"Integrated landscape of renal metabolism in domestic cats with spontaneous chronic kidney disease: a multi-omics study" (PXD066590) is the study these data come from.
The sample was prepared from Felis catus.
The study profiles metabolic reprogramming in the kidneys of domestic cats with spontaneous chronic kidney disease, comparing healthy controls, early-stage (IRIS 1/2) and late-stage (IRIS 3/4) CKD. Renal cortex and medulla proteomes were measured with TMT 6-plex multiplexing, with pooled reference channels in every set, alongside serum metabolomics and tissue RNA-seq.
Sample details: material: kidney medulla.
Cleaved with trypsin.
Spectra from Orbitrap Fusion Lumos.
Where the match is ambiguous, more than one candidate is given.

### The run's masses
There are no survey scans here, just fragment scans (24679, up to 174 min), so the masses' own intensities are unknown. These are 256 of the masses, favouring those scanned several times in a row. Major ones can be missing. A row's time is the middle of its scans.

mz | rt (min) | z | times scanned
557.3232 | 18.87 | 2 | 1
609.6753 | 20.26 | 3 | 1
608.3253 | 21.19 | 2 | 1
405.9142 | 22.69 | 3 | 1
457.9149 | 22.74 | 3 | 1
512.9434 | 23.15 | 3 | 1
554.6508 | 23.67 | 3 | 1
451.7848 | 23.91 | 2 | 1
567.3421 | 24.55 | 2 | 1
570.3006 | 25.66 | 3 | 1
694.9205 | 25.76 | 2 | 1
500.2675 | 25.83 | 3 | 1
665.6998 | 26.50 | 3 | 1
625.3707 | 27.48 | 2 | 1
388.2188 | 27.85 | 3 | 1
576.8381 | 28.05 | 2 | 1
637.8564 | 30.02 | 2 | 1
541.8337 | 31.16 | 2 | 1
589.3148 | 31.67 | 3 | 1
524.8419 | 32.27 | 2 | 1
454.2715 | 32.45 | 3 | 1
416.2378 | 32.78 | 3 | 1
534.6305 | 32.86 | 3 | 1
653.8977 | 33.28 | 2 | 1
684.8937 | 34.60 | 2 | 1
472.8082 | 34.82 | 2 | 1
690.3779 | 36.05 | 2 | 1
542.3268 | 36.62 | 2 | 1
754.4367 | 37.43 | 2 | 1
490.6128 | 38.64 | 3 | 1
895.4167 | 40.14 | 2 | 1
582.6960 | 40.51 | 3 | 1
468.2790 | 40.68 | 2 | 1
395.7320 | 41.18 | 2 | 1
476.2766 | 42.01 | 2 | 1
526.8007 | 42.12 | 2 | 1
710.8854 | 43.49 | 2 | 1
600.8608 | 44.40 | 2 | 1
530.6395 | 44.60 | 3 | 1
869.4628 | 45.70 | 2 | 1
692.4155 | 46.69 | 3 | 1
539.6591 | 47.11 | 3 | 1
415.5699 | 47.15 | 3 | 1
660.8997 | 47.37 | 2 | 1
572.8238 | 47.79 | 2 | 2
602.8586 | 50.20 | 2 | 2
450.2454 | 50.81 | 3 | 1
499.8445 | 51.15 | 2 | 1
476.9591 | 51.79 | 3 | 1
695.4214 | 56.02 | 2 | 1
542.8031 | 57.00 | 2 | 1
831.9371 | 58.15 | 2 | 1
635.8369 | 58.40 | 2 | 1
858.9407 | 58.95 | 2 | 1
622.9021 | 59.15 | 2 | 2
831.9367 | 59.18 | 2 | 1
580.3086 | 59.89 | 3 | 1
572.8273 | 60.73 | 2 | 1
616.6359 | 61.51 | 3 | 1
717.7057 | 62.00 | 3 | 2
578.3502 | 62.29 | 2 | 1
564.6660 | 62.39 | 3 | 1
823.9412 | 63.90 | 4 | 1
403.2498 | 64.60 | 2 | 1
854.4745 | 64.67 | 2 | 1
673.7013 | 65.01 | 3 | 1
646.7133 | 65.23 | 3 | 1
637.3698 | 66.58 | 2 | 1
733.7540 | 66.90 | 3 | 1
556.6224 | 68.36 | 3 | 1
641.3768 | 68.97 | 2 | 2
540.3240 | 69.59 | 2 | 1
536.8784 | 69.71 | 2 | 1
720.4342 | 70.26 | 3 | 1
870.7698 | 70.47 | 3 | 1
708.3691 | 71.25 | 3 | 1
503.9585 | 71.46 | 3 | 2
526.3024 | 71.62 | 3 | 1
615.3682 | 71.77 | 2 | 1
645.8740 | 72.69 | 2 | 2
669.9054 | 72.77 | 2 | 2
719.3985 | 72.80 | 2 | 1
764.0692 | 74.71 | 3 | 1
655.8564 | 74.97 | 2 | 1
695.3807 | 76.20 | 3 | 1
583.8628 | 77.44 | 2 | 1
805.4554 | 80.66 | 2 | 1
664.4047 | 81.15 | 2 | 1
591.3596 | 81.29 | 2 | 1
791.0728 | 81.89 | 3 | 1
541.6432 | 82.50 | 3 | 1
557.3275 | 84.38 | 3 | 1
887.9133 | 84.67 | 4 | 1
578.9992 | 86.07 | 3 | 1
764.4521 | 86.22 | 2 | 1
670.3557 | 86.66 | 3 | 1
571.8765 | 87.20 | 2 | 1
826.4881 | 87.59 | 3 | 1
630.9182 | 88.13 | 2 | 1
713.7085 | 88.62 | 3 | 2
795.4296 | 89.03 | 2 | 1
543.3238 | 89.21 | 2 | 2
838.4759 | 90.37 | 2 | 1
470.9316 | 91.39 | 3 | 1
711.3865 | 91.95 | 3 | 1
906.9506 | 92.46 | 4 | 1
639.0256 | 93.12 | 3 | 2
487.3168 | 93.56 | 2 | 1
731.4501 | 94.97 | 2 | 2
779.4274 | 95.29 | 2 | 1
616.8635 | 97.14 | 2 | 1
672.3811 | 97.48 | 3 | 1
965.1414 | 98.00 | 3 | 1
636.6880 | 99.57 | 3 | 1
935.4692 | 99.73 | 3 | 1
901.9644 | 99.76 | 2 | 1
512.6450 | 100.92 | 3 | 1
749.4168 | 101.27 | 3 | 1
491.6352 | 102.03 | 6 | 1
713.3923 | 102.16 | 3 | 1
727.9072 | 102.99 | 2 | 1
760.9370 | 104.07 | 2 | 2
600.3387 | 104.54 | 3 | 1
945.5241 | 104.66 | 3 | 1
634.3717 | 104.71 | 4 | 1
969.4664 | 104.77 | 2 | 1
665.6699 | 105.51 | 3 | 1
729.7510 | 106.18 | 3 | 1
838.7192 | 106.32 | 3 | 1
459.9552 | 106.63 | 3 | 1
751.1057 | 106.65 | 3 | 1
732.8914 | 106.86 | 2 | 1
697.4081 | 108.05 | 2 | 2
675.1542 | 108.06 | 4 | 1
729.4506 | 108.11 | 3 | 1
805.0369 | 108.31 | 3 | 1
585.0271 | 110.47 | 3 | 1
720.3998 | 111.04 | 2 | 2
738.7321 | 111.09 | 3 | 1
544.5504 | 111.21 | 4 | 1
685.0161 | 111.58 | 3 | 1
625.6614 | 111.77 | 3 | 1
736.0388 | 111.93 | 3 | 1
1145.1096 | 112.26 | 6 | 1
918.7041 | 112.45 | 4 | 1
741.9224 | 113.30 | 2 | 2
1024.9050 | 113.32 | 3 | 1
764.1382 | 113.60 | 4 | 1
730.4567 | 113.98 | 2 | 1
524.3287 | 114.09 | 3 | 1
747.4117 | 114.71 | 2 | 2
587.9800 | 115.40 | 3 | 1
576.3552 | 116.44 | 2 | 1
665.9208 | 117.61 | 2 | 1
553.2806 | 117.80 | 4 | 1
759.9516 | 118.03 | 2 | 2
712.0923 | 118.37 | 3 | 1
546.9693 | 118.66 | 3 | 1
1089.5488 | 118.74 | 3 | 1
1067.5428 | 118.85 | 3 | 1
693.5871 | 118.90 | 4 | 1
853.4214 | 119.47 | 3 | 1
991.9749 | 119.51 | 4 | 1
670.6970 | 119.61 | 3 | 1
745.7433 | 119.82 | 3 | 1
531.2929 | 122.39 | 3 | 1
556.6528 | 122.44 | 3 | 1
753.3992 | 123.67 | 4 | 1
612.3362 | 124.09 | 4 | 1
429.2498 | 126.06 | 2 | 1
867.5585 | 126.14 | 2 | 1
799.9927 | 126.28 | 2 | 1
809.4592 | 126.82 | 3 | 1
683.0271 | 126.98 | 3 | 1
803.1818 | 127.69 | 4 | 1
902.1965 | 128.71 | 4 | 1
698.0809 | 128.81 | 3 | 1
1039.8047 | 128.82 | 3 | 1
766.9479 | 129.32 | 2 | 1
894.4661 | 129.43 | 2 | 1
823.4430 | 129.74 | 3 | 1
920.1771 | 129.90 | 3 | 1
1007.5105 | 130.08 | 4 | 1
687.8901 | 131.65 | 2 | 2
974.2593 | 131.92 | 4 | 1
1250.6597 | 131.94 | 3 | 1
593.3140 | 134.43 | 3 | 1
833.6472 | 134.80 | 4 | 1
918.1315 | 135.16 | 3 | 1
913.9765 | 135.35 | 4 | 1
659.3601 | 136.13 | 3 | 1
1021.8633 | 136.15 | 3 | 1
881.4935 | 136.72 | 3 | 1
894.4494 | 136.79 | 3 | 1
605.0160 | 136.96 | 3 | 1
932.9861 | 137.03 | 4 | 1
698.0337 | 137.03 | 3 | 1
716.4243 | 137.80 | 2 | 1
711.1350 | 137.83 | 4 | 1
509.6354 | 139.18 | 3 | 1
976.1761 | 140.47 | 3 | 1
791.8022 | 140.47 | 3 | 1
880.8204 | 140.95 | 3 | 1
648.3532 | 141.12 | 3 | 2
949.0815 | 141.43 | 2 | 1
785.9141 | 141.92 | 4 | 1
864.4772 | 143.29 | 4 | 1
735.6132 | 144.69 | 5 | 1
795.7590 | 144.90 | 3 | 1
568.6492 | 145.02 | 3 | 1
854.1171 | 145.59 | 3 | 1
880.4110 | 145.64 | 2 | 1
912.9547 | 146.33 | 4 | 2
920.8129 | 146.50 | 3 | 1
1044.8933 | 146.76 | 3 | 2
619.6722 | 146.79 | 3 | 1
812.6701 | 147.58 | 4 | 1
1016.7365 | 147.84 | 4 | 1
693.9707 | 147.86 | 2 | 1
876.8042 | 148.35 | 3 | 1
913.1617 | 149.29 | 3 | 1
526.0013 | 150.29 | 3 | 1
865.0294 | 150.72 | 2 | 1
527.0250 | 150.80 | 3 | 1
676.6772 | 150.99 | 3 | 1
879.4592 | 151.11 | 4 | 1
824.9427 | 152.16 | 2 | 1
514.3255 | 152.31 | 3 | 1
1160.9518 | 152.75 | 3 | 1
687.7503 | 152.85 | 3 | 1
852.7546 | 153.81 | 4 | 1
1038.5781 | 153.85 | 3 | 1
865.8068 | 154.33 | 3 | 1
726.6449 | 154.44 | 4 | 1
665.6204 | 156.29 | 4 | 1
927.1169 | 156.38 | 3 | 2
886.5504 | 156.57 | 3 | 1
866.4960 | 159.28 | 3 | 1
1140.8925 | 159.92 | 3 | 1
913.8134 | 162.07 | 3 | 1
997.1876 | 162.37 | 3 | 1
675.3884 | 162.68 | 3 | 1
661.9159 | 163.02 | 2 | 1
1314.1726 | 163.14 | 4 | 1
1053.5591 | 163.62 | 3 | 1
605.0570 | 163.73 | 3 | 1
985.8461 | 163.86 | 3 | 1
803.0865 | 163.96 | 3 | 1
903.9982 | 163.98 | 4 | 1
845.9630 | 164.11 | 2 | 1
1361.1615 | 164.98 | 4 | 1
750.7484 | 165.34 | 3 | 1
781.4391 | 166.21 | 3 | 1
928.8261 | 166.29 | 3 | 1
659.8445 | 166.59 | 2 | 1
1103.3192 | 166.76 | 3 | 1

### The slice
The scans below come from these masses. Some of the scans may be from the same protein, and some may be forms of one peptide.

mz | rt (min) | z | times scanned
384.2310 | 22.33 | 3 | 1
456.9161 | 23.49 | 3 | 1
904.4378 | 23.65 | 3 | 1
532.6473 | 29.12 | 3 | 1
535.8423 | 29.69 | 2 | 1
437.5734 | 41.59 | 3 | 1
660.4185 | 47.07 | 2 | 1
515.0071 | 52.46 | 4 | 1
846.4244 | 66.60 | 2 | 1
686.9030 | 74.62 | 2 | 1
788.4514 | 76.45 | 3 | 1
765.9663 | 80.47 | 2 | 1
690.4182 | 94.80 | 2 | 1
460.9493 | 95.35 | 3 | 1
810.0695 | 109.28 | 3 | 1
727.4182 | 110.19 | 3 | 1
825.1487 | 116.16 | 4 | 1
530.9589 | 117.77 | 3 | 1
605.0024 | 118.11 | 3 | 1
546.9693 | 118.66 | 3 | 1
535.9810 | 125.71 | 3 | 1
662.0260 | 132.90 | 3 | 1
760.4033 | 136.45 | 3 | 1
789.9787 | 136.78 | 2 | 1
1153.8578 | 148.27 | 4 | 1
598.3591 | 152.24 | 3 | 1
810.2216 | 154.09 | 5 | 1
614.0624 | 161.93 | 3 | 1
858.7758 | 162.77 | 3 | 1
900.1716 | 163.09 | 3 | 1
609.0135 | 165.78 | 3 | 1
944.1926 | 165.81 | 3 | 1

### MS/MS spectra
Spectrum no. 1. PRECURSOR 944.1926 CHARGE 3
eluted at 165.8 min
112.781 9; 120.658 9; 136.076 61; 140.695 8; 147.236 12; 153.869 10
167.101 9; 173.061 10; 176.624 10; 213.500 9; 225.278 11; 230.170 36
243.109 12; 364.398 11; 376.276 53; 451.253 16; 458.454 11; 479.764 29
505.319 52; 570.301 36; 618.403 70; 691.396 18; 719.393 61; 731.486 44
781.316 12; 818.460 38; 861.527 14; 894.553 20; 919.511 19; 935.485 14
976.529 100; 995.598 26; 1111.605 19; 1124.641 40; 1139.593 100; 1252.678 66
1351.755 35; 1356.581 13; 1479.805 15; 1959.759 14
Identified fragments: {"376.276": "y(1) +K[TMT6plex]", "505.319": "y(2) +E", "618.403": "y(3) +L", "731.486": "y(4) +L", "894.553": "y(5) +Y", "995.598": "y(6) +T", "1124.641": "y(7) +E", "719.393": "b(4)", "818.460": "b(5) +V", "919.511": "b(6) +T", "976.529": "b(7) +G", "1139.593": "b(8) +Y", "1252.678": "b(9) +I", "1351.755": "b(10) +V", "1479.805": "b(12) +GA", "691.396": "a(4)", "1111.605": "a(8)", "243.109": "internal GAN", "136.076": "imm. Y", "230.170": "intact tag"}
Match: [TMT6plex]-INFDVTGYIVGANIETYLLEK[TMT6plex] - near certain

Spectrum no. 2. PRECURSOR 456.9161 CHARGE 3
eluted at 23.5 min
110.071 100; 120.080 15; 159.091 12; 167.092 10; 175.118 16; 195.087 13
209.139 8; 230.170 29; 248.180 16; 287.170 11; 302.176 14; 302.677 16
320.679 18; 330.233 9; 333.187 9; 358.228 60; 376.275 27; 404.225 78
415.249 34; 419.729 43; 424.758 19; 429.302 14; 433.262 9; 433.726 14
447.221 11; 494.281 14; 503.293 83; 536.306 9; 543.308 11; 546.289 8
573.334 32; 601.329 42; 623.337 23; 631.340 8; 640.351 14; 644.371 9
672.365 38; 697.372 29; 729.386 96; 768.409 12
Identified fragments: {"175.118": "y(1) +R", "333.187": "y(3) +GT", "404.225": "y(4) +A", "503.293": "y(5) +V", "640.351": "y(6) +H", "320.679": "y(6)²⁺", "697.372": "y(7) +G", "768.409": "y(8) +A", "358.228": "b(2) +[TMT6plex]-GA", "415.249": "b(3) +G", "601.329": "b(4) +W", "672.365": "b(5) +A", "729.386": "b(6) +G", "433.726": "b(7)²⁺ +H", "330.233": "a(2)", "573.334": "a(4)", "644.371": "a(5)", "167.092": "internal GH-CO", "195.087": "internal GH", "110.071": "imm. H", "159.091": "imm. W", "230.170": "intact tag"}
Match: [TMT6plex]-GAGWAGHVAGTR - near certain

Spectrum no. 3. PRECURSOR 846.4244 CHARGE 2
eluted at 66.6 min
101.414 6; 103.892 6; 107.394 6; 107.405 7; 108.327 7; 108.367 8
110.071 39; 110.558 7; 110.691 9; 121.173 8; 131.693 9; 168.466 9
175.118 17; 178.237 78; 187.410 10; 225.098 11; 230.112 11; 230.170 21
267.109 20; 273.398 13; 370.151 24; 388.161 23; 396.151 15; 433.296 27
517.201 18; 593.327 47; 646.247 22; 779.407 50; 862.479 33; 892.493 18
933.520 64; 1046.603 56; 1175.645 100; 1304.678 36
Identified fragments: {"175.118": "y(1) +R", "862.479": "y(8)", "933.520": "y(9) +A", "1046.603": "y(10) +I", "1175.645": "y(11) +E", "1304.678": "y(12) +E", "388.161": "b(3) +YSH", "517.201": "b(4) +E", "646.247": "b(5) +E", "370.151": "b(3)-H2O", "225.098": "internal SH", "267.109": "internal HE", "396.151": "internal HEE", "110.071": "imm. H"}
Match: YSHEEIAMATVTALR - very likely

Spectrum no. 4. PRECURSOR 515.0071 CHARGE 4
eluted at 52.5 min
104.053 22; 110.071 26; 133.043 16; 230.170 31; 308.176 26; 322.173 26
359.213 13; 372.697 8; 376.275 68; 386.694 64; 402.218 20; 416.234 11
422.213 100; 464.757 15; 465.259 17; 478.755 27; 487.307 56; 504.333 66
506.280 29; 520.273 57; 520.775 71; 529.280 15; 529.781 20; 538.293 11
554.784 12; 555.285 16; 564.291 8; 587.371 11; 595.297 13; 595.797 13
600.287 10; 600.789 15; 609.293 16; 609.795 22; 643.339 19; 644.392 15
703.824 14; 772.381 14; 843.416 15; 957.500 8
Identified fragments: {"376.275": "y(1) +K[TMT6plex]", "504.333": "y(2) +Q", "359.213": "b(1) +[TMT6plex]-E", "506.280": "b(2) +F", "643.339": "b(3) +H", "322.173": "b(3)²⁺", "772.381": "b(4) +E", "386.694": "b(4)²⁺", "843.416": "b(5) +A", "422.213": "b(5)²⁺", "478.755": "b(6)²⁺ +I", "529.280": "b(7)²⁺ +T", "609.293": "b(8)²⁺ +C[Carbamidomethyl]", "487.307": "y(2)-NH3", "520.273": "b(7)-H2O²⁺", "600.287": "b(8)-H2O²⁺", "104.053": "imm. M", "110.071": "imm. H", "133.043": "imm. C(cam)", "230.170": "intact tag", "520.775": "b(7)-H2O²⁺ isotope", "529.781": "b(7)²⁺ isotope", "600.789": "b(8)-H2O²⁺ isotope", "609.795": "b(8)²⁺ isotope"}
Match: [TMT6plex]-EFHEAITC[Carbamidomethyl]M[Oxidation]GMQK[TMT6plex] isolated at M+1 - toss-up; or [TMT6plex]-EFHEAITC[Carbamidomethyl]MGM[Oxidation]QK[TMT6plex] isolated at M+1 - toss-up
Too few site-determining ions to place the modification firmly.

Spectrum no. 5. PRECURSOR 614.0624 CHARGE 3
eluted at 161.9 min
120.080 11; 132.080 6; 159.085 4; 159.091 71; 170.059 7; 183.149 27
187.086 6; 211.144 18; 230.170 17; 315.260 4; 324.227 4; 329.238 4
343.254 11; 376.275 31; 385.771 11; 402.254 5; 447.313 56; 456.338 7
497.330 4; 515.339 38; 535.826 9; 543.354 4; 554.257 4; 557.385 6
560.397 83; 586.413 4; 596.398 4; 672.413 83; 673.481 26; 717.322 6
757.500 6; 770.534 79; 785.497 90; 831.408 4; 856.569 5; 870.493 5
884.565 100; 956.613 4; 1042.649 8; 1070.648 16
Identified fragments: {"376.275": "y(1) +K[TMT6plex]", "447.313": "y(2) +A", "560.397": "y(3) +I", "673.481": "y(4) +I", "770.534": "y(5) +P", "385.771": "y(5)²⁺", "956.613": "y(6) +W", "343.254": "b(1) +[TMT6plex]-I", "456.338": "b(2) +L", "557.385": "b(3) +T", "672.413": "b(4) +D", "785.497": "b(5) +I", "884.565": "b(6) +V", "1070.648": "b(7) +W", "315.260": "a(1)", "757.500": "a(5)", "856.569": "a(6)", "1042.649": "a(7)", "183.149": "internal PI-CO", "211.144": "internal PI", "324.227": "internal PII", "159.091": "imm. W", "230.170": "intact tag"}
Match: [TMT6plex]-ILTDIVWPIIAK[TMT6plex] - near certain

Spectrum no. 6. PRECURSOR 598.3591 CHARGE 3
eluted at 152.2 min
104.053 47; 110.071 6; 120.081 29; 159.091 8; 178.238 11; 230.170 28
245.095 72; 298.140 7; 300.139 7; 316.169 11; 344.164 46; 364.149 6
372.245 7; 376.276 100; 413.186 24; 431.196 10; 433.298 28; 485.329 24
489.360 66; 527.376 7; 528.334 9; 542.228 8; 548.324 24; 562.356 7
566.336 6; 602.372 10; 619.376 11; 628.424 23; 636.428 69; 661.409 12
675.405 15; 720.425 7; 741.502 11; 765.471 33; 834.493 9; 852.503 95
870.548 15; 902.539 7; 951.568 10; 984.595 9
Identified fragments: {"376.276": "y(1) +K[TMT6plex]", "562.356": "y(2) +W", "619.376": "y(3) +G", "720.425": "y(4) +T", "528.334": "b(3) +[TMT6plex]-INA", "675.405": "b(4) +F", "902.539": "b(6) +VQ", "120.081": "imm. F", "159.091": "imm. W", "230.170": "intact tag"}
Match: [TMT6plex]-INAFVQAVTGWK[TMT6plex] isolated at M+1 - near certain

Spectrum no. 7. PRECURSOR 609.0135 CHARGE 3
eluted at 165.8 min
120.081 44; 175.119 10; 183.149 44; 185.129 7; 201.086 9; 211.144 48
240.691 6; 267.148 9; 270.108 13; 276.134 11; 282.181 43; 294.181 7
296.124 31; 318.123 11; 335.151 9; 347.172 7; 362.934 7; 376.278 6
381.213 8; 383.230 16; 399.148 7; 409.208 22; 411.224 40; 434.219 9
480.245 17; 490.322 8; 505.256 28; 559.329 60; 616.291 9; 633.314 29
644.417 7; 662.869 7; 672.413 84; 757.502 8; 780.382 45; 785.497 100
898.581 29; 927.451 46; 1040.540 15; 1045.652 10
Identified fragments: {"175.119": "y(1) +R", "335.151": "y(2) +C[Carbamidomethyl]", "434.219": "y(3) +V", "505.256": "y(4) +A", "633.314": "y(5) +Q", "780.382": "y(6) +F", "927.451": "y(7) +F", "1040.540": "y(8) +I", "559.329": "b(3) +[TMT6plex]-ITD", "672.413": "b(4) +I", "785.497": "b(5) +I", "898.581": "b(6) +I", "1045.652": "b(7) +F", "318.123": "y(2)-NH3", "616.291": "y(5)-NH3", "644.417": "a(4)", "757.502": "a(5)", "276.134": "internal FQ", "347.172": "internal FQA", "120.081": "imm. F"}
Match: [TMT6plex]-ITDIIIFFQAVC[Carbamidomethyl]R - near certain

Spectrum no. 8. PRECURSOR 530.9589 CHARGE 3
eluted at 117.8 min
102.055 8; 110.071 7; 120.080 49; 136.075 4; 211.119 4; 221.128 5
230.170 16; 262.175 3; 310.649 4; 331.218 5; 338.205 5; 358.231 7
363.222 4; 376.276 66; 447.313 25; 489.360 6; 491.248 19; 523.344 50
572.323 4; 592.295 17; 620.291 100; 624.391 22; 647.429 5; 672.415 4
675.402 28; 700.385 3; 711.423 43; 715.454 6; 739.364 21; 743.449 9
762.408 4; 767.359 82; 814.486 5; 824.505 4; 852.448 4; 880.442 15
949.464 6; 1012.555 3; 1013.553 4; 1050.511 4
Identified fragments: {"376.276": "y(1) +K[TMT6plex]", "523.344": "y(2) +F", "262.175": "y(2)²⁺", "624.391": "y(3) +T", "711.423": "y(4) +S", "824.505": "y(5) +L", "331.218": "b(1) +[TMT6plex]-T", "491.248": "b(2) +C[Carbamidomethyl]", "620.291": "b(3) +E", "767.359": "b(4) +F", "880.442": "b(5) +L", "949.464": "b(6)-H2O", "1050.511": "b(7)-H2O", "592.295": "a(3)", "739.364": "a(4)", "852.448": "a(5)", "102.055": "imm. E", "120.080": "imm. F", "230.170": "intact tag"}
Match: [TMT6plex]-TC[Carbamidomethyl]EFLSTFK[TMT6plex] - near certain
Probably mixed in: [TMT6plex]-VLETAAESLAK[TMT6plex]/3 at m/z 530.65, with y(2) 447.313, y(4) 647.429, b(4) 672.415, b(5) 743.449, b(6) 814.486

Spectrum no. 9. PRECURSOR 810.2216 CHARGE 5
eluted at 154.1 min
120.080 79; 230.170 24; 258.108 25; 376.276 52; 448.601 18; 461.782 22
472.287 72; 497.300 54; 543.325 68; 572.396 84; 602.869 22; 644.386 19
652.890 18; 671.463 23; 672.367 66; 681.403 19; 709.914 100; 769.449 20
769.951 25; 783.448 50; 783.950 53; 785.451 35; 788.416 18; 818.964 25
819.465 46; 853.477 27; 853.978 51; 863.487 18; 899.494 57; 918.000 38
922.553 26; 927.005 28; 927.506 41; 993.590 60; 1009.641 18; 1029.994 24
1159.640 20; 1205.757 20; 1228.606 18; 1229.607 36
Identified fragments: {"472.287": "y(4)", "543.325": "y(5) +A", "672.367": "y(6) +E", "785.451": "y(7) +L", "899.494": "y(8) +N", "1159.640": "y(10) +FL", "922.553": "b(6)", "461.782": "b(6)²⁺", "993.590": "b(7) +A", "497.300": "b(7)²⁺", "652.890": "b(10)²⁺ +PLT", "681.403": "b(11)²⁺ +G", "709.914": "b(12)²⁺ +G", "783.448": "b(13)²⁺ +F", "818.964": "b(14)²⁺ +A", "927.005": "b(16)²⁺ +SE", "853.477": "b(15)-H2O²⁺", "918.000": "b(16)-H2O²⁺", "258.108": "internal QE", "120.080": "imm. F", "230.170": "intact tag", "783.950": "b(13)²⁺ isotope", "819.465": "b(14)²⁺ isotope", "853.978": "b(15)-H2O²⁺ isotope", "927.506": "b(16)²⁺ isotope"}
Match: [TMT6plex]-LLISHEAPLTGGFASEISSTVQEEC[Carbamidomethyl]FLNLEAPISR isolated at M+2 - very likely

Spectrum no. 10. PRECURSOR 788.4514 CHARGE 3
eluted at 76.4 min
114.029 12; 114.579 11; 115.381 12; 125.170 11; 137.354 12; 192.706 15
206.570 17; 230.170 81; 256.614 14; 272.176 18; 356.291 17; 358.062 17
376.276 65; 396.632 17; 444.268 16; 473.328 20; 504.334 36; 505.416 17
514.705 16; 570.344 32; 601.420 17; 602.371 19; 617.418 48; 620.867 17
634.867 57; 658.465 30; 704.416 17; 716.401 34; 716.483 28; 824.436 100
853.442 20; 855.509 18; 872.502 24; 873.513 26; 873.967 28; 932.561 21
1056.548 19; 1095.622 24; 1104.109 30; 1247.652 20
Identified fragments: {"376.276": "y(1) +K[TMT6plex]", "504.334": "y(2) +Q", "617.418": "y(3) +L", "716.483": "y(4) +V", "932.561": "y(6) +TD", "1095.622": "y(7) +Y", "853.442": "y(13)²⁺", "658.465": "b(2) +[TMT6plex]-AK[TMT6plex]", "570.344": "b(7)²⁺", "634.867": "b(8)²⁺ +E", "716.401": "b(9)²⁺ +Y", "824.436": "b(11)²⁺ +TD", "873.967": "b(12)²⁺ +V", "230.170": "intact tag"}
Match: [TMT6plex]-AK[TMT6plex]PPSEAEYTDVLQK[TMT6plex] - near certain

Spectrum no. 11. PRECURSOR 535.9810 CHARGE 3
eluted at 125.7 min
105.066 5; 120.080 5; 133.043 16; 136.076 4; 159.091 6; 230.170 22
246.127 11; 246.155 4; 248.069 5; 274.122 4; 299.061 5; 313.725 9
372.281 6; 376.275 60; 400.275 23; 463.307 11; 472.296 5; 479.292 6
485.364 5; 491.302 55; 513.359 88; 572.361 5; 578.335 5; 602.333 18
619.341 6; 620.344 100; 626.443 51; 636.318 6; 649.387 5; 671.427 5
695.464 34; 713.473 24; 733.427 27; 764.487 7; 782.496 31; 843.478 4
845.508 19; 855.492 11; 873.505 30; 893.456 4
Identified fragments: {"376.275": "y(1) +K[TMT6plex]", "491.302": "y(2) +D", "246.155": "y(2)²⁺", "620.344": "y(3) +E", "733.427": "y(4) +I", "893.456": "y(5) +C[Carbamidomethyl]", "400.275": "b(2) +[TMT6plex]-GL", "513.359": "b(3) +L", "626.443": "b(4) +L", "713.473": "b(5) +S", "873.505": "b(6) +C[Carbamidomethyl]", "602.333": "y(3)-H2O", "695.464": "b(5)-H2O", "855.492": "b(6)-H2O", "372.281": "a(2)", "485.364": "a(3)", "845.508": "a(6)", "246.127": "internal C[Carbamidomethyl]I-CO", "248.069": "internal SC[Carbamidomethyl]", "274.122": "internal C[Carbamidomethyl]I", "133.043": "imm. C(cam)", "230.170": "intact tag"}
Match: [TMT6plex]-GLLLSC[Carbamidomethyl]IEDK[TMT6plex] - near certain

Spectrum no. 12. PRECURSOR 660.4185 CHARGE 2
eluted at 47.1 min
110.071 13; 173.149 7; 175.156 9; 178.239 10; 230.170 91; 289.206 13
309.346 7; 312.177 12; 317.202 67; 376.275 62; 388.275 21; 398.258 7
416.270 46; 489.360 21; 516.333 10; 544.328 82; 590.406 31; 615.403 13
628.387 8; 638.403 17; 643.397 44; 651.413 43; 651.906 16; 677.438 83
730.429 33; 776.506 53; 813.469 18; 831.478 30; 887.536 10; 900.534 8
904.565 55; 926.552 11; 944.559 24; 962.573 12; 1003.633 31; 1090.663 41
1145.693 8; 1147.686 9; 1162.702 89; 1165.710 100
Identified fragments: {"376.275": "y(1) +K[TMT6plex]", "489.360": "y(2) +L", "590.406": "y(3) +T", "677.438": "y(4) +S", "776.506": "y(5) +V", "904.565": "y(6) +Q", "1003.633": "y(7) +V", "317.202": "b(1) +[TMT6plex]-S", "416.270": "b(2) +V", "544.328": "b(3) +Q", "643.397": "b(4) +V", "730.429": "b(5) +S", "831.478": "b(6) +T", "944.559": "b(7) +L", "887.536": "y(6)-NH3", "398.258": "b(2)-H2O", "813.469": "b(6)-H2O", "926.552": "b(7)-H2O", "289.206": "a(1)", "388.275": "a(2)", "516.333": "a(3)", "615.403": "a(4)", "651.413": "p-H2O²⁺", "651.906": "p-NH3²⁺", "230.170": "intact tag"}
Match: [TMT6plex]-SVQVSTLK[TMT6plex] - near certain

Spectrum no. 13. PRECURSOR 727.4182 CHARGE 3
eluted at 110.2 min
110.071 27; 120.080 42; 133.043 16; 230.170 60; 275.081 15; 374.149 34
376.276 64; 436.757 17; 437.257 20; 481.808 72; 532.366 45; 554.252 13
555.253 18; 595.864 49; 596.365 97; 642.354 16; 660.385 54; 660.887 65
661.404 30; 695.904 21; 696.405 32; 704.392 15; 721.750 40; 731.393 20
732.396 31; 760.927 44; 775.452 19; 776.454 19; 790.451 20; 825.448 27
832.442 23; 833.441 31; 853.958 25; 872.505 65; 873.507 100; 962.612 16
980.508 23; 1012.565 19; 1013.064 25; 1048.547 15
Identified fragments: {"376.276": "y(1) +K[TMT6plex]", "532.366": "y(3) +GV", "661.404": "y(4) +E", "790.451": "y(5) +E", "962.612": "b(4)", "481.808": "b(4)²⁺", "595.864": "b(6)²⁺ +ID", "660.385": "b(7)²⁺ +E", "695.904": "b(8)²⁺ +A", "721.750": "p-NH3³⁺", "120.080": "imm. F", "230.170": "intact tag", "660.887": "b(7)²⁺ isotope", "696.405": "b(8)²⁺ isotope"}
Match: [TMT6plex]-K[TMT6plex]IFDIDEAEEGVK[TMT6plex] - near certain

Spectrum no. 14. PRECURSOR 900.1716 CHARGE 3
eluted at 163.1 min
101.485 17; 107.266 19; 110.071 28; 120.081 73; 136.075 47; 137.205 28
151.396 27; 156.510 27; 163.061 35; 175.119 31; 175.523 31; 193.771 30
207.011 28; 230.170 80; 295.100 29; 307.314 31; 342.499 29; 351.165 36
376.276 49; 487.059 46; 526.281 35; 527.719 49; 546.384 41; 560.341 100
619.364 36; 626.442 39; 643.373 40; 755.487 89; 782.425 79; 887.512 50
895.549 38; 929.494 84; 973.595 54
Identified fragments: {"376.276": "y(1) +K[TMT6plex]", "619.364": "y(3) +EN", "782.425": "y(4) +Y", "929.494": "y(5) +F", "626.442": "b(4)", "755.487": "b(5) +E", "973.595": "b(7) +FA", "120.081": "imm. F", "136.075": "imm. Y", "230.170": "intact tag"}
Match: [TMT6plex]-AIIVEFAQQGLNAALFYENK[TMT6plex] isolated at M+1 - very likely

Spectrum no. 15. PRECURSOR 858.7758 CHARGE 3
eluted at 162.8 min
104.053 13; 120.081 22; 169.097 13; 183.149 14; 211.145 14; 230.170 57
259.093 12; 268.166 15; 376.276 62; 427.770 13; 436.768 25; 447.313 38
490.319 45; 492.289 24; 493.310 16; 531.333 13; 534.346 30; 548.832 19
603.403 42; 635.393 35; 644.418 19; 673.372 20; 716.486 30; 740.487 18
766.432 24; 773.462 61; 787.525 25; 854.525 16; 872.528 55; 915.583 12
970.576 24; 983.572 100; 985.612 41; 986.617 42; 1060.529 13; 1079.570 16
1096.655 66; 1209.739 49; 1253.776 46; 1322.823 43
Identified fragments: {"376.276": "y(1) +K[TMT6plex]", "447.313": "y(2) +A", "534.346": "y(3) +S", "635.393": "y(4) +T", "766.432": "y(5) +M", "531.333": "b(3) +[TMT6plex]-SLT", "644.418": "b(4) +I", "773.462": "b(5) +E", "872.528": "b(6) +V", "985.612": "b(7) +L", "854.525": "b(6)-H2O", "104.053": "imm. M", "230.170": "intact tag", "986.617": "b(7) isotope"}
Match: [TMT6plex]-SLTIEVLMSSMEEEMTSAK[TMT6plex] - near certain

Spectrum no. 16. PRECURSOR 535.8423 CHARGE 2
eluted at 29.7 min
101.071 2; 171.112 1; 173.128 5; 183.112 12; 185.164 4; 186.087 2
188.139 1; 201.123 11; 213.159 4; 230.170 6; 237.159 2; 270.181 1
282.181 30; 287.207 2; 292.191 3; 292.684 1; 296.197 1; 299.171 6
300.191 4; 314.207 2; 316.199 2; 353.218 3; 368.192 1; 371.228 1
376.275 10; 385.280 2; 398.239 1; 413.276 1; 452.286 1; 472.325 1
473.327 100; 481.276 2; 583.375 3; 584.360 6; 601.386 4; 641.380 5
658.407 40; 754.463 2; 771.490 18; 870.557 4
Identified fragments: {"376.275": "y(1) +K[TMT6plex]", "473.327": "y(2) +P", "601.386": "y(3) +Q", "658.407": "y(4) +G", "771.490": "y(5) +L", "870.557": "y(6) +V", "201.123": "b(2) +VT", "300.191": "b(3) +V", "413.276": "b(4) +L", "583.375": "y(3)-H2O", "584.360": "y(3)-NH3", "641.380": "y(4)-NH3", "754.463": "y(5)-NH3", "183.112": "b(2)-H2O", "282.181": "b(3)-H2O", "452.286": "b(5)-H2O", "173.128": "a(2)", "385.280": "a(4)", "171.112": "internal LG", "185.164": "internal VL-CO", "186.087": "internal GQ", "213.159": "internal VL", "270.181": "internal VLG", "296.197": "internal TVL-H2O", "299.171": "internal LGQ", "314.207": "internal TVL", "371.228": "internal TVLG", "398.239": "internal VLGQ", "101.071": "imm. Q", "230.170": "intact tag"}
Match: VTVLGQPK[TMT6plex] - near certain

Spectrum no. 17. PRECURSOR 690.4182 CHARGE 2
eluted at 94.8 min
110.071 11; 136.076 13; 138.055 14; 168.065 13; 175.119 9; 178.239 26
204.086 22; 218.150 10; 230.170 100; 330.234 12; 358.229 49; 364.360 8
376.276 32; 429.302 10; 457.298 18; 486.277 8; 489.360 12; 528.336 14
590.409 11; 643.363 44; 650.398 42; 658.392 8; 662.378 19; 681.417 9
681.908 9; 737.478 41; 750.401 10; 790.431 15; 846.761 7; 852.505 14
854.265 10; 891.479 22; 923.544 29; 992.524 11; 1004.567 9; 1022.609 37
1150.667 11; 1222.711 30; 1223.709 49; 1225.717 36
Identified fragments: {"376.276": "y(1) +K[TMT6plex]", "489.360": "y(2) +L", "590.409": "y(3) +T", "737.478": "y(4) +F", "852.505": "y(5) +D", "923.544": "y(6) +A", "1022.609": "y(7) +V", "358.229": "b(1) +[TMT6plex]-Q", "457.298": "b(2) +V", "528.336": "b(3) +A", "643.363": "b(4) +D", "790.431": "b(5) +F", "891.479": "b(6) +T", "1004.567": "b(7) +L", "330.234": "a(1)", "429.302": "a(2)", "681.417": "p-H2O²⁺", "681.908": "p-NH3²⁺", "230.170": "intact tag"}
Match: [TMT6plex]-QVADFTLK[TMT6plex] - near certain

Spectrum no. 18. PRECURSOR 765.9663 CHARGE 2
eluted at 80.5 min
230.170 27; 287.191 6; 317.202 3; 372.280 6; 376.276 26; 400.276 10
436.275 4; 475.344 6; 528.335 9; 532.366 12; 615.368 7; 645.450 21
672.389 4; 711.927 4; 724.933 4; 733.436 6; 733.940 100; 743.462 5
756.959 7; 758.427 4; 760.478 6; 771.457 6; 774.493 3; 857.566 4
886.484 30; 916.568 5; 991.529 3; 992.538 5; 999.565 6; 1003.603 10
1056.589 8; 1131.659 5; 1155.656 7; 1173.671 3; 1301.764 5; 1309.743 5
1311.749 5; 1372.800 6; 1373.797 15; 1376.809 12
Identified fragments: {"376.276": "y(1) +K[TMT6plex]", "475.344": "y(2) +V", "532.366": "y(3) +G", "645.450": "y(4) +I", "760.478": "y(5) +D", "916.568": "y(7) +GV", "1003.603": "y(8) +S", "1131.659": "y(9) +Q", "287.191": "b(1) +[TMT6plex]-G", "400.276": "b(2) +L", "528.335": "b(3) +Q", "615.368": "b(4) +S", "672.389": "b(5) +G", "771.457": "b(6) +V", "886.484": "b(7) +D", "999.565": "b(8) +I", "1056.589": "b(9) +G", "1155.656": "b(10) +V", "372.280": "a(2)", "743.462": "a(6)", "756.959": "p-H2O²⁺", "230.170": "intact tag"}
Match: [TMT6plex]-GLQSGVDIGVK[TMT6plex] - near certain

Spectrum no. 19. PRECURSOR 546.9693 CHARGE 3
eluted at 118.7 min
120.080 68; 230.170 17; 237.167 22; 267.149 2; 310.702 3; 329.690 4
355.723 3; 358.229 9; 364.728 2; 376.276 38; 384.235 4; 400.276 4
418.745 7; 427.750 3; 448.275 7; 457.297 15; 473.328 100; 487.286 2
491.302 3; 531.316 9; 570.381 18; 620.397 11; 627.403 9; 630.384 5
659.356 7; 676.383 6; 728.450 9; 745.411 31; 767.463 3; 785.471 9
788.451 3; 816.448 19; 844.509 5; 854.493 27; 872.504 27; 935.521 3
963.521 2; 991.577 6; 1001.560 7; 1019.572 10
Identified fragments: {"376.276": "y(1) +K[TMT6plex]", "491.302": "y(2) +D", "676.383": "y(4) +QG", "400.276": "b(2) +[TMT6plex]-LG", "531.316": "b(3) +M", "630.384": "b(4) +V", "745.411": "b(5) +D", "816.448": "b(6) +A", "963.521": "b(7) +F", "659.356": "y(4)-NH3", "329.690": "y(4)-H2O²⁺", "788.451": "a(6)", "935.521": "a(7)", "120.080": "imm. F", "230.170": "intact tag"}
Match: [TMT6plex]-LGMVDAFQGDK[TMT6plex] - near certain
Probably mixed in: [TMT6plex]-QVIGTGSFFPK[TMT6plex]/3 at m/z 546.99, with b(2) 457.297, y(2) 473.328, b(3) 570.381, y(3) 620.397, b(4) 627.403, b(5) 728.450, y(4) 767.463, b(6) 785.471, y(5) 854.493, b(7) 872.504, b(8) 1019.572

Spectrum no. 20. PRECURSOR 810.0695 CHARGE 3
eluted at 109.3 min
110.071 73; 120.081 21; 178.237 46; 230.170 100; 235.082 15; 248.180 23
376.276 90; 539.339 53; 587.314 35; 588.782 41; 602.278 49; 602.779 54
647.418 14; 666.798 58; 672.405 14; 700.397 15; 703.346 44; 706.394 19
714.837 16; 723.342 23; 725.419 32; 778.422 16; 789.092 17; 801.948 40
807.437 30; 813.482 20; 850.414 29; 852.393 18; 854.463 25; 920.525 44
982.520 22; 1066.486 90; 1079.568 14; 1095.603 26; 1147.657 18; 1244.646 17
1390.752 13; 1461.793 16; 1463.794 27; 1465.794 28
Identified fragments: no ion series assigned
Match: unidentified
A peptide near this m/z would explain some peaks: [TMT6plex]-ENTEFTDHELQEWYK[TMT6plex]/3 at m/z 809.73, with y(1) 376.276, y(2) 539.339, b(4) 703.346, y(3) 725.419, b(5) 850.414, y(4) 854.463, y(5) 982.520, b(7) 1066.486, y(6) 1095.603

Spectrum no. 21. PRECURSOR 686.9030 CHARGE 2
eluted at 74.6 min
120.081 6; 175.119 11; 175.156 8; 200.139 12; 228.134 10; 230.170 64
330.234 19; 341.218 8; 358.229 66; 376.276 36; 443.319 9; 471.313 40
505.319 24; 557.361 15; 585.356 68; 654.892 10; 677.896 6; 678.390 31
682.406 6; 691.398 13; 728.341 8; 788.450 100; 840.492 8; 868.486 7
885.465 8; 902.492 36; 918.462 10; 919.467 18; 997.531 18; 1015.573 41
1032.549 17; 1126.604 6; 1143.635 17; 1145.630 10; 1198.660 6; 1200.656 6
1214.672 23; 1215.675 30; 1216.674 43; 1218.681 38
Identified fragments: {"376.276": "y(1) +K[TMT6plex]", "505.319": "y(2) +E", "691.398": "y(3) +W", "788.450": "y(4) +P", "902.492": "y(5) +N", "1015.573": "y(6) +L", "358.229": "b(1) +[TMT6plex]-Q", "471.313": "b(2) +L", "585.356": "b(3) +N", "682.406": "b(4) +P", "868.486": "b(5) +W", "997.531": "b(6) +E", "885.465": "y(5)-NH3", "330.234": "a(1)", "443.319": "a(2)", "557.361": "a(3)", "840.492": "a(5)", "677.896": "p-H2O²⁺", "678.390": "p-NH3²⁺", "200.139": "internal LN-CO", "228.134": "internal LN", "230.170": "intact tag"}
Match: [TMT6plex]-QLNPWEK[TMT6plex] - near certain

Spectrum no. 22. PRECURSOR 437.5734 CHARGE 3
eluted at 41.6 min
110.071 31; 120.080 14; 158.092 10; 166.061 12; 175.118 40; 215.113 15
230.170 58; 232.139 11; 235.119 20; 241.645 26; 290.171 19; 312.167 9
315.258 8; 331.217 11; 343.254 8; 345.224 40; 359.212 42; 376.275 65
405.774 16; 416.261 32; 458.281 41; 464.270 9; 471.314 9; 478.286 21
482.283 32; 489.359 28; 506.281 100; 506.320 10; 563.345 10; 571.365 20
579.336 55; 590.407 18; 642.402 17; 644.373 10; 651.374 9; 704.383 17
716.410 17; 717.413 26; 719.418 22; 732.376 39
Identified fragments: {"175.118": "y(1) +R", "232.139": "y(2) +G", "345.224": "y(3) +L", "482.283": "y(4) +H", "241.645": "y(4)²⁺", "579.336": "y(5) +P", "290.171": "y(5)²⁺", "359.212": "b(1) +[TMT6plex]-E", "506.281": "b(2) +F", "732.376": "b(4) +PE", "158.092": "y(1)-NH3", "215.113": "y(2)-NH3", "464.270": "y(4)-H2O", "331.217": "a(1)", "478.286": "a(2)", "704.383": "a(4)", "235.119": "internal PH", "110.071": "imm. H", "120.080": "imm. F", "230.170": "intact tag"}
Match: [TMT6plex]-EFPEPHLGR - near certain

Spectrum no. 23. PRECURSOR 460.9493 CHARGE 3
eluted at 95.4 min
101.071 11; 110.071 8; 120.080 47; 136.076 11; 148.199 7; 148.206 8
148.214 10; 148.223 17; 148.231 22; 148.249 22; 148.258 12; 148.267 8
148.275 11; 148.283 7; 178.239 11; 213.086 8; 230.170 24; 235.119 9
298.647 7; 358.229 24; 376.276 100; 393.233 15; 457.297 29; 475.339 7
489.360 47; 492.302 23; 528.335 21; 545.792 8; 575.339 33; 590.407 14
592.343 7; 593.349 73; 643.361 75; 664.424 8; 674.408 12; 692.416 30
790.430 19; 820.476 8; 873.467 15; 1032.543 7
Identified fragments: {"376.276": "y(1) +K[TMT6plex]", "489.360": "y(2) +L", "590.407": "y(3) +T", "358.229": "b(1) +[TMT6plex]-Q", "457.297": "b(2) +V", "528.335": "b(3) +A", "643.361": "b(4) +D", "790.430": "b(5) +F", "873.467": "b(6)-H2O", "101.071": "imm. Q", "120.080": "imm. F", "230.170": "intact tag"}
Match: [TMT6plex]-QVADFTLK[TMT6plex] isolated at M+1 - near certain

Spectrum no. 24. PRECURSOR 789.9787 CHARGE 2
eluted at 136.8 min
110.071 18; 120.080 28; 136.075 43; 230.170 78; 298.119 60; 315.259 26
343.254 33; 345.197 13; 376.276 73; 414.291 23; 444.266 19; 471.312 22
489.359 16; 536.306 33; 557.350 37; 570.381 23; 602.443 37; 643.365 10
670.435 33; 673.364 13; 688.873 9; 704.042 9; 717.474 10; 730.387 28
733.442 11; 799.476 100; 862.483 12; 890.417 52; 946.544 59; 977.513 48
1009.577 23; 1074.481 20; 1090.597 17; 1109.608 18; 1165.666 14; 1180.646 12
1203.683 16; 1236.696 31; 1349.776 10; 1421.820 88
Identified fragments: {"376.276": "y(1) +K[TMT6plex]", "489.359": "y(2) +L", "602.443": "y(3) +L", "717.474": "y(4) +D", "1009.577": "y(6) +YE", "1165.666": "y(8) +GV", "1236.696": "y(9) +A", "343.254": "b(1) +[TMT6plex]-I", "414.291": "b(2) +A", "471.312": "b(3) +G", "570.381": "b(4) +V", "733.442": "b(5) +Y", "862.483": "b(6) +E", "977.513": "b(7) +D", "1090.597": "b(8) +L", "1203.683": "b(9) +L", "315.259": "a(1)", "136.075": "imm. Y", "230.170": "intact tag"}
Match: [TMT6plex]-IAGVYEDLLK[TMT6plex] - near certain

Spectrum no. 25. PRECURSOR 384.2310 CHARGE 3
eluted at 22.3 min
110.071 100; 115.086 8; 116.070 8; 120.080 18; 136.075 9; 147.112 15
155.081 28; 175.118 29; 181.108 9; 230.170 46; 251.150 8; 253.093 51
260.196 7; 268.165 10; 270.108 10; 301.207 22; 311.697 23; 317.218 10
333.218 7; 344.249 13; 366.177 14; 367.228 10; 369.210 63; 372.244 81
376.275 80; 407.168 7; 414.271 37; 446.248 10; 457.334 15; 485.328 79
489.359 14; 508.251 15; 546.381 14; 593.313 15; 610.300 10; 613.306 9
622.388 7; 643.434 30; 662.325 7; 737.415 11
Identified fragments: {"376.275": "y(1) +K[TMT6plex]", "489.359": "y(2) +L", "546.381": "y(3) +G", "643.434": "y(4) +P", "508.251": "b(5)", "662.325": "b(7) +PG", "115.086": "a(2)", "268.165": "internal PGL", "270.108": "internal DPG", "366.177": "internal IHD", "407.168": "internal HDPG", "110.071": "imm. H", "230.170": "intact tag"}
Match: AAIHDPGLK[TMT6plex] - near certain

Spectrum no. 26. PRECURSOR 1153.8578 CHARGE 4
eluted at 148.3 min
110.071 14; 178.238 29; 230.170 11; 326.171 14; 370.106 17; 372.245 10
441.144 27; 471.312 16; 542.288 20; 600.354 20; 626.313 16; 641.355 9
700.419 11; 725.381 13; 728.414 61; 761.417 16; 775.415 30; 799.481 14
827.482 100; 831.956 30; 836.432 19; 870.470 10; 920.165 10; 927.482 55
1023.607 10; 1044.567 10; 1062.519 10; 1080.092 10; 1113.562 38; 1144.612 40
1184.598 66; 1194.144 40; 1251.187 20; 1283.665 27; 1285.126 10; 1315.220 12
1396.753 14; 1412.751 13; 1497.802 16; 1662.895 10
Identified fragments: {"542.288": "y(4)", "641.355": "y(5) +V", "870.470": "y(7) +TQ", "927.482": "y(8) +G", "1113.562": "y(9) +W", "1184.598": "y(10) +A", "1283.665": "y(11) +V", "1396.753": "y(12) +L", "1497.802": "y(13) +T", "372.245": "b(2) +[TMT6plex]-AA", "471.312": "b(3) +V", "600.354": "b(4) +E", "728.414": "b(5) +Q", "827.482": "b(6) +V", "1023.607": "b(8) +PV", "1412.751": "b(11) +EPY", "775.415": "b(12)²⁺ +H", "1662.895": "b(13) +I", "831.956": "b(13)²⁺", "1044.567": "b(17)²⁺", "1080.092": "b(18)²⁺ +A", "1144.612": "b(19)²⁺ +E", "1194.144": "b(20)²⁺ +V", "700.419": "a(5)", "326.171": "internal PVE", "626.313": "internal PLSQAE", "110.071": "imm. H", "230.170": "intact tag"}
Match: [TMT6plex]-AAVEQVPVEPYHIPLSQAEVIQEGSDVTLVAWGTQVHVMR - near certain

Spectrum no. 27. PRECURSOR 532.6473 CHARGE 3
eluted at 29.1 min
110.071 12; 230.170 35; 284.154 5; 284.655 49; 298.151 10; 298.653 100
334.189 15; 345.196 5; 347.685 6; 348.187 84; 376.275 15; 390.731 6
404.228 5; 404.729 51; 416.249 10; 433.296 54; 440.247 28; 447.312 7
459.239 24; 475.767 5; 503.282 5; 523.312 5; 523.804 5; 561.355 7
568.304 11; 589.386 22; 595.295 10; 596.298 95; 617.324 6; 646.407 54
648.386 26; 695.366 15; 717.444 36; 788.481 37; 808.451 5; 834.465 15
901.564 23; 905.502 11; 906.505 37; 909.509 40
Identified fragments: {"376.275": "y(1) +K[TMT6plex]", "433.296": "y(2) +G", "589.386": "y(4) +GV", "646.407": "y(5) +G", "717.444": "y(6) +A", "788.481": "y(7) +A", "901.564": "y(8) +L", "345.196": "b(1) +[TMT6plex]-D", "459.239": "b(2) +N", "596.298": "b(3) +H", "298.653": "b(3)²⁺", "695.366": "b(4) +V", "348.187": "b(4)²⁺", "808.451": "b(5) +L", "404.729": "b(5)²⁺", "440.247": "b(6)²⁺ +A", "475.767": "b(7)²⁺ +A", "568.304": "a(3)", "110.071": "imm. H", "230.170": "intact tag"}
Match: [TMT6plex]-DNHVLAAGGVGK[TMT6plex] - near certain

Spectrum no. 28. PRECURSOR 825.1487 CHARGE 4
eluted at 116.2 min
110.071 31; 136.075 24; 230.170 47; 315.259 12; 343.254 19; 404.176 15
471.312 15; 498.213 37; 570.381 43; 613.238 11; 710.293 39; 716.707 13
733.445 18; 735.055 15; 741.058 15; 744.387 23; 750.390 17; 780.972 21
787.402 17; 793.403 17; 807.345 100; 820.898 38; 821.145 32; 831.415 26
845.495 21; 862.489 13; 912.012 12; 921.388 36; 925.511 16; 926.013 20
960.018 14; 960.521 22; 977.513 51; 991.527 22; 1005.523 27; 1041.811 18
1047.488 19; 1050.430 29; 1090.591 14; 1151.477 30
Against scan 24, this peptide measures about 1718.62 Da heavier. The peaks in common include scan 24's b(1), b(3), b(4), b(5), b(6), b(7) and b(8).
Identified fragments: {"498.213": "y(3) +C[Carbamidomethyl]YR", "613.238": "y(4) +D", "710.293": "y(5) +P", "807.345": "y(6) +P", "404.176": "y(6)²⁺", "921.388": "y(7) +N", "1050.430": "y(8) +E", "1151.477": "y(9) +T", "343.254": "b(1) +[TMT6plex]-I", "471.312": "b(3) +AG", "570.381": "b(4) +V", "733.445": "b(5) +Y", "862.489": "b(6) +E", "977.513": "b(7) +D", "1090.591": "b(8) +L", "780.972": "b(10)²⁺ +LK[TMT6plex]", "845.495": "b(11)²⁺ +E", "925.511": "b(12)²⁺ +C[Carbamidomethyl]", "1005.523": "b(13)²⁺ +C[Carbamidomethyl]", "315.259": "a(1)", "820.898": "p-NH3⁴⁺", "110.071": "imm. H", "136.075": "imm. Y", "230.170": "intact tag", "821.145": "p-NH3⁴⁺ isotope", "926.013": "b(12)²⁺ isotope"}
Match: [TMT6plex]-IAGVYEDLLK[TMT6plex]EC[Carbamidomethyl]C[Carbamidomethyl]HTENPPDC[Carbamidomethyl]YR - near certain

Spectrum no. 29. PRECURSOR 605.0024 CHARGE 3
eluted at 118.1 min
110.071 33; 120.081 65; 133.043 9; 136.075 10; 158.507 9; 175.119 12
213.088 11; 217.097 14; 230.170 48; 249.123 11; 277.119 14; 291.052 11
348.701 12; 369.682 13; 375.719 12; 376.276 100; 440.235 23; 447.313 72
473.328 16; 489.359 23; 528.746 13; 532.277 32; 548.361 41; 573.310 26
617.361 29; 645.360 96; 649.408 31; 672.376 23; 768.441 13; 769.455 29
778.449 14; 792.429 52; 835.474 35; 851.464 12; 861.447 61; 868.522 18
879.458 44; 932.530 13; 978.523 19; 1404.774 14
Identified fragments: {"376.276": "y(1) +K[TMT6plex]", "447.313": "y(2) +A", "548.361": "y(3) +T", "649.408": "y(4) +T", "778.449": "y(5) +E", "835.474": "y(6) +G", "532.277": "b(4)", "645.360": "b(5) +L", "792.429": "b(6) +F", "879.458": "b(7) +S", "978.523": "b(8) +V", "861.447": "b(7)-H2O", "617.361": "a(5)", "851.464": "a(7)", "120.081": "imm. F", "230.170": "intact tag"}
Match: [TMT6plex]-GMGGLFSVGETTAK[TMT6plex] - near certain

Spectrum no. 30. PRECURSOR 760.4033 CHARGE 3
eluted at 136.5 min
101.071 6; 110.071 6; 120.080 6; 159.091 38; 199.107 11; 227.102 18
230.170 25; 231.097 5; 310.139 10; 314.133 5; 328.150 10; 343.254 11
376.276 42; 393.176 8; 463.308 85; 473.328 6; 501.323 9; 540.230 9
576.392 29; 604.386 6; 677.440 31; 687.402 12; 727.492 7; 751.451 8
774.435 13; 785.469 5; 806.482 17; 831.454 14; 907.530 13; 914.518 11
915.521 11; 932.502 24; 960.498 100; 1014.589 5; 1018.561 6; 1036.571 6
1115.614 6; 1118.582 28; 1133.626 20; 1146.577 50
Identified fragments: {"376.276": "y(1) +K[TMT6plex]", "463.308": "y(2) +S", "576.392": "y(3) +I", "677.440": "y(4) +T", "806.482": "y(5) +E", "907.530": "y(6) +T", "1036.571": "y(7) +E", "1133.626": "y(8) +P", "343.254": "b(1) +[TMT6plex]-L", "501.323": "b(3) +GT", "687.402": "b(4) +W", "774.435": "b(5) +S", "831.454": "b(6) +G", "960.498": "b(7) +E", "1146.577": "b(8) +W", "1018.561": "y(7)-H2O", "1115.614": "y(8)-H2O", "473.328": "a(3)", "932.502": "a(7)", "1118.582": "a(8)", "199.107": "internal PE-CO", "227.102": "internal PE", "231.097": "internal ET", "310.139": "internal PET-H2O", "328.150": "internal PET", "159.091": "imm. W", "230.170": "intact tag"}
Match: [TMT6plex]-LGTWSGEWPETETISK[TMT6plex] - near certain

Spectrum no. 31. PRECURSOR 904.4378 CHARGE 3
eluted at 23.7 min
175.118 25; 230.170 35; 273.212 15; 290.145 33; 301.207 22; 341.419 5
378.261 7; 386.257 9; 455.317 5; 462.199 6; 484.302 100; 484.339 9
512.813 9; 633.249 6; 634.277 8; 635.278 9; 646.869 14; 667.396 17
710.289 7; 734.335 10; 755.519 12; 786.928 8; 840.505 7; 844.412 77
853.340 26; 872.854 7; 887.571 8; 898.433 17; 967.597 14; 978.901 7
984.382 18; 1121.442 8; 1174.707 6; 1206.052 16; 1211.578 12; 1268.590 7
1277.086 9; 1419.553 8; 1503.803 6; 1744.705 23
Identified fragments: {"175.118": "y(1) +R", "290.145": "y(2) +D", "462.199": "y(4) +GD", "853.340": "y(8)", "984.382": "y(9) +M", "1121.442": "y(10) +H", "633.249": "y(12)²⁺ +GS", "710.289": "y(14)²⁺ +PG", "1744.705": "y(19)", "872.854": "y(19)²⁺", "978.901": "y(21)²⁺ +PD", "1206.052": "y(23)²⁺ +PK[TMT6plex]", "301.207": "b(1) +[TMT6plex]-A", "755.519": "b(3) +PK[TMT6plex]", "378.261": "b(3)²⁺", "967.597": "b(5) +PD", "484.302": "b(5)²⁺", "512.813": "b(6)²⁺ +G", "646.869": "b(10)²⁺", "1211.578": "b(22)²⁺", "786.928": "b(14)-H2O²⁺", "273.212": "a(1)", "898.433": "p-H2O³⁺", "455.317": "internal PK[TMT6plex]", "667.396": "internal PK[TMT6plex]PD", "230.170": "intact tag"}
Match: [TMT6plex]-APK[TMT6plex]PDGPGGGPGGSHMGGNYGDDR - near certain

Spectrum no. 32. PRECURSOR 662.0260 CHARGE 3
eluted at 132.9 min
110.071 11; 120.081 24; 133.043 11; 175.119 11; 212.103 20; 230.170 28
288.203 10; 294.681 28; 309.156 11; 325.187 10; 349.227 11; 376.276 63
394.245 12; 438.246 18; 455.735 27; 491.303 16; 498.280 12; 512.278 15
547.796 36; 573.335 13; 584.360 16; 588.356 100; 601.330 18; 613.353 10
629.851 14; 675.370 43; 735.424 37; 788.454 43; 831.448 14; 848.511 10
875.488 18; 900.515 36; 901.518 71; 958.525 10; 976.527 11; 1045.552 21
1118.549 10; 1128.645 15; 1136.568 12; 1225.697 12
Identified fragments: {"376.276": "y(1) +K[TMT6plex]", "491.303": "y(2) +D", "588.356": "y(3) +P", "294.681": "y(3)²⁺", "735.424": "y(4) +F", "848.511": "y(5) +I", "675.370": "b(4)", "788.454": "b(5) +L", "875.488": "b(6) +S", "976.527": "b(7) +T", "1136.568": "b(8) +C[Carbamidomethyl]", "958.525": "b(7)-H2O", "1118.549": "b(8)-H2O", "120.081": "imm. F", "133.043": "imm. C(cam)", "230.170": "intact tag"}
Match: [TMT6plex]-VVSC[Carbamidomethyl]LSTC[Carbamidomethyl]IFPDK[TMT6plex] - near certain

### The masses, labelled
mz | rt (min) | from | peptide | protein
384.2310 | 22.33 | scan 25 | AAIHDPGLK[TMT6plex] | CA2
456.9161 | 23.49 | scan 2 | [TMT6plex]-GAGWAGHVAGTR | QPRT
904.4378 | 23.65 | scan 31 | [TMT6plex]-APK[TMT6plex]PDGPGGGPGGSHMGGNYGDDR | FUS
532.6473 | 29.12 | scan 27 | [TMT6plex]-DNHVLAAGGVGK[TMT6plex] | QPRT
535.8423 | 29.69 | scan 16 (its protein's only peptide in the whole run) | VTVLGQPK[TMT6plex] | Ig lambda variable (A0A291NHC2) (rests on one peptide)
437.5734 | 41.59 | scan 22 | [TMT6plex]-EFPEPHLGR | APOM
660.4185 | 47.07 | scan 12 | [TMT6plex]-SVQVSTLK[TMT6plex] | Actin-related protein 2/3 complex subunit (A0ABI7WBZ5)
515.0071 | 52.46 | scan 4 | [TMT6plex]-EFHEAITC[Carbamidomethyl]M[Oxidation]GMQK[TMT6plex] isolated at M+1 (site uncertain) | ORM1
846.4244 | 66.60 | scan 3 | YSHEEIAMATVTALR | ALDOA
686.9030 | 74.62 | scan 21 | [TMT6plex]-QLNPWEK[TMT6plex] | ATPase8
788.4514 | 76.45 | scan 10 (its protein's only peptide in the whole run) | [TMT6plex]-AK[TMT6plex]PPSEAEYTDVLQK[TMT6plex] | EPS8L1 (rests on one peptide)
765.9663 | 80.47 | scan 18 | [TMT6plex]-GLQSGVDIGVK[TMT6plex] | CNN2
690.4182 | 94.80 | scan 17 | [TMT6plex]-QVADFTLK[TMT6plex] | QPRT
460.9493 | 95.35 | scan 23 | [TMT6plex]-QVADFTLK[TMT6plex] isolated at M+1 | QPRT
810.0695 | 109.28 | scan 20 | no label | -
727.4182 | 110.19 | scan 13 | [TMT6plex]-K[TMT6plex]IFDIDEAEEGVK[TMT6plex] | EIF2S2
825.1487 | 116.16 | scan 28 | [TMT6plex]-IAGVYEDLLK[TMT6plex]EC[Carbamidomethyl]C[Carbamidomethyl]HTENPPDC[Carbamidomethyl]YR | AFM
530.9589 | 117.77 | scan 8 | [TMT6plex]-TC[Carbamidomethyl]EFLSTFK[TMT6plex] | SERPINB9
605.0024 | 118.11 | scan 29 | [TMT6plex]-GMGGLFSVGETTAK[TMT6plex] | AFG3L2
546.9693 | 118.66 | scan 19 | [TMT6plex]-LGMVDAFQGDK[TMT6plex] | SERPINB9
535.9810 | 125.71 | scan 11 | [TMT6plex]-GLLLSC[Carbamidomethyl]IEDK[TMT6plex] | BCKDHB
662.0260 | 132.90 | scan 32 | [TMT6plex]-VVSC[Carbamidomethyl]LSTC[Carbamidomethyl]IFPDK[TMT6plex] | GFUS
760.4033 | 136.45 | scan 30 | [TMT6plex]-LGTWSGEWPETETISK[TMT6plex] | FCGRT
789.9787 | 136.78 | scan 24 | [TMT6plex]-IAGVYEDLLK[TMT6plex] | AFM
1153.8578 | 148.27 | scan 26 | [TMT6plex]-AAVEQVPVEPYHIPLSQAEVIQEGSDVTLVAWGTQVHVMR | BCKDHB
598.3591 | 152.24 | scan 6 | [TMT6plex]-INAFVQAVTGWK[TMT6plex] isolated at M+1 | AGT
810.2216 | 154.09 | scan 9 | [TMT6plex]-LLISHEAPLTGGFASEISSTVQEEC[Carbamidomethyl]FLNLEAPISR isolated at M+2 | BCKDHB
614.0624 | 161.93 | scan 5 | [TMT6plex]-ILTDIVWPIIAK[TMT6plex] | COASY
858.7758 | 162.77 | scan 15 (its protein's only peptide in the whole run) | [TMT6plex]-SLTIEVLMSSMEEEMTSAK[TMT6plex] | SLC22A11 (rests on one peptide)
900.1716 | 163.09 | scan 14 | [TMT6plex]-AIIVEFAQQGLNAALFYENK[TMT6plex] isolated at M+1 | EIF5B
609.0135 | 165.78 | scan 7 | [TMT6plex]-ITDIIIFFQAVC[Carbamidomethyl]R | MYH10
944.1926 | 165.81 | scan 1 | [TMT6plex]-INFDVTGYIVGANIETYLLEK[TMT6plex] | MYH10

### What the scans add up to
- Scans 1 and 7: 2 peptides of Myosin heavy chain 10 (MYH10, A0ABI7Z1Y0). These scans cover residues 248-268 and 807-819 of its 2026 residues.
- Scans 2, 17, 23 and 27: 3 peptides of Nicotinate-nucleotide pyrophosphorylase [carboxylating] (QPRT, A0ABI8AAB2). These scans cover residues 132-143, 177-188 and 195-202 of its 304 residues.
- Scans 8 and 19: 2 peptides of Serpin domain-containing protein (SERPINB9, A0ABI7XTT4). These scans cover residues 169-177 and 359-369 of its 447 residues.
- Scans 9, 11 and 26: 3 peptides of 3-methyl-2-oxobutanoate dehydrogenase (2-methylpropanoyl-transferring) (BCKDHB, A0ABI7XGS7). These scans cover residues 259-268, 282-321 and 361-395 of its 428 residues.
- Scans 24 and 28: 2 peptides of Albumin domain-containing protein (AFM, A0ABI7XHI1). These scans cover residues 373-395 of its 601 residues.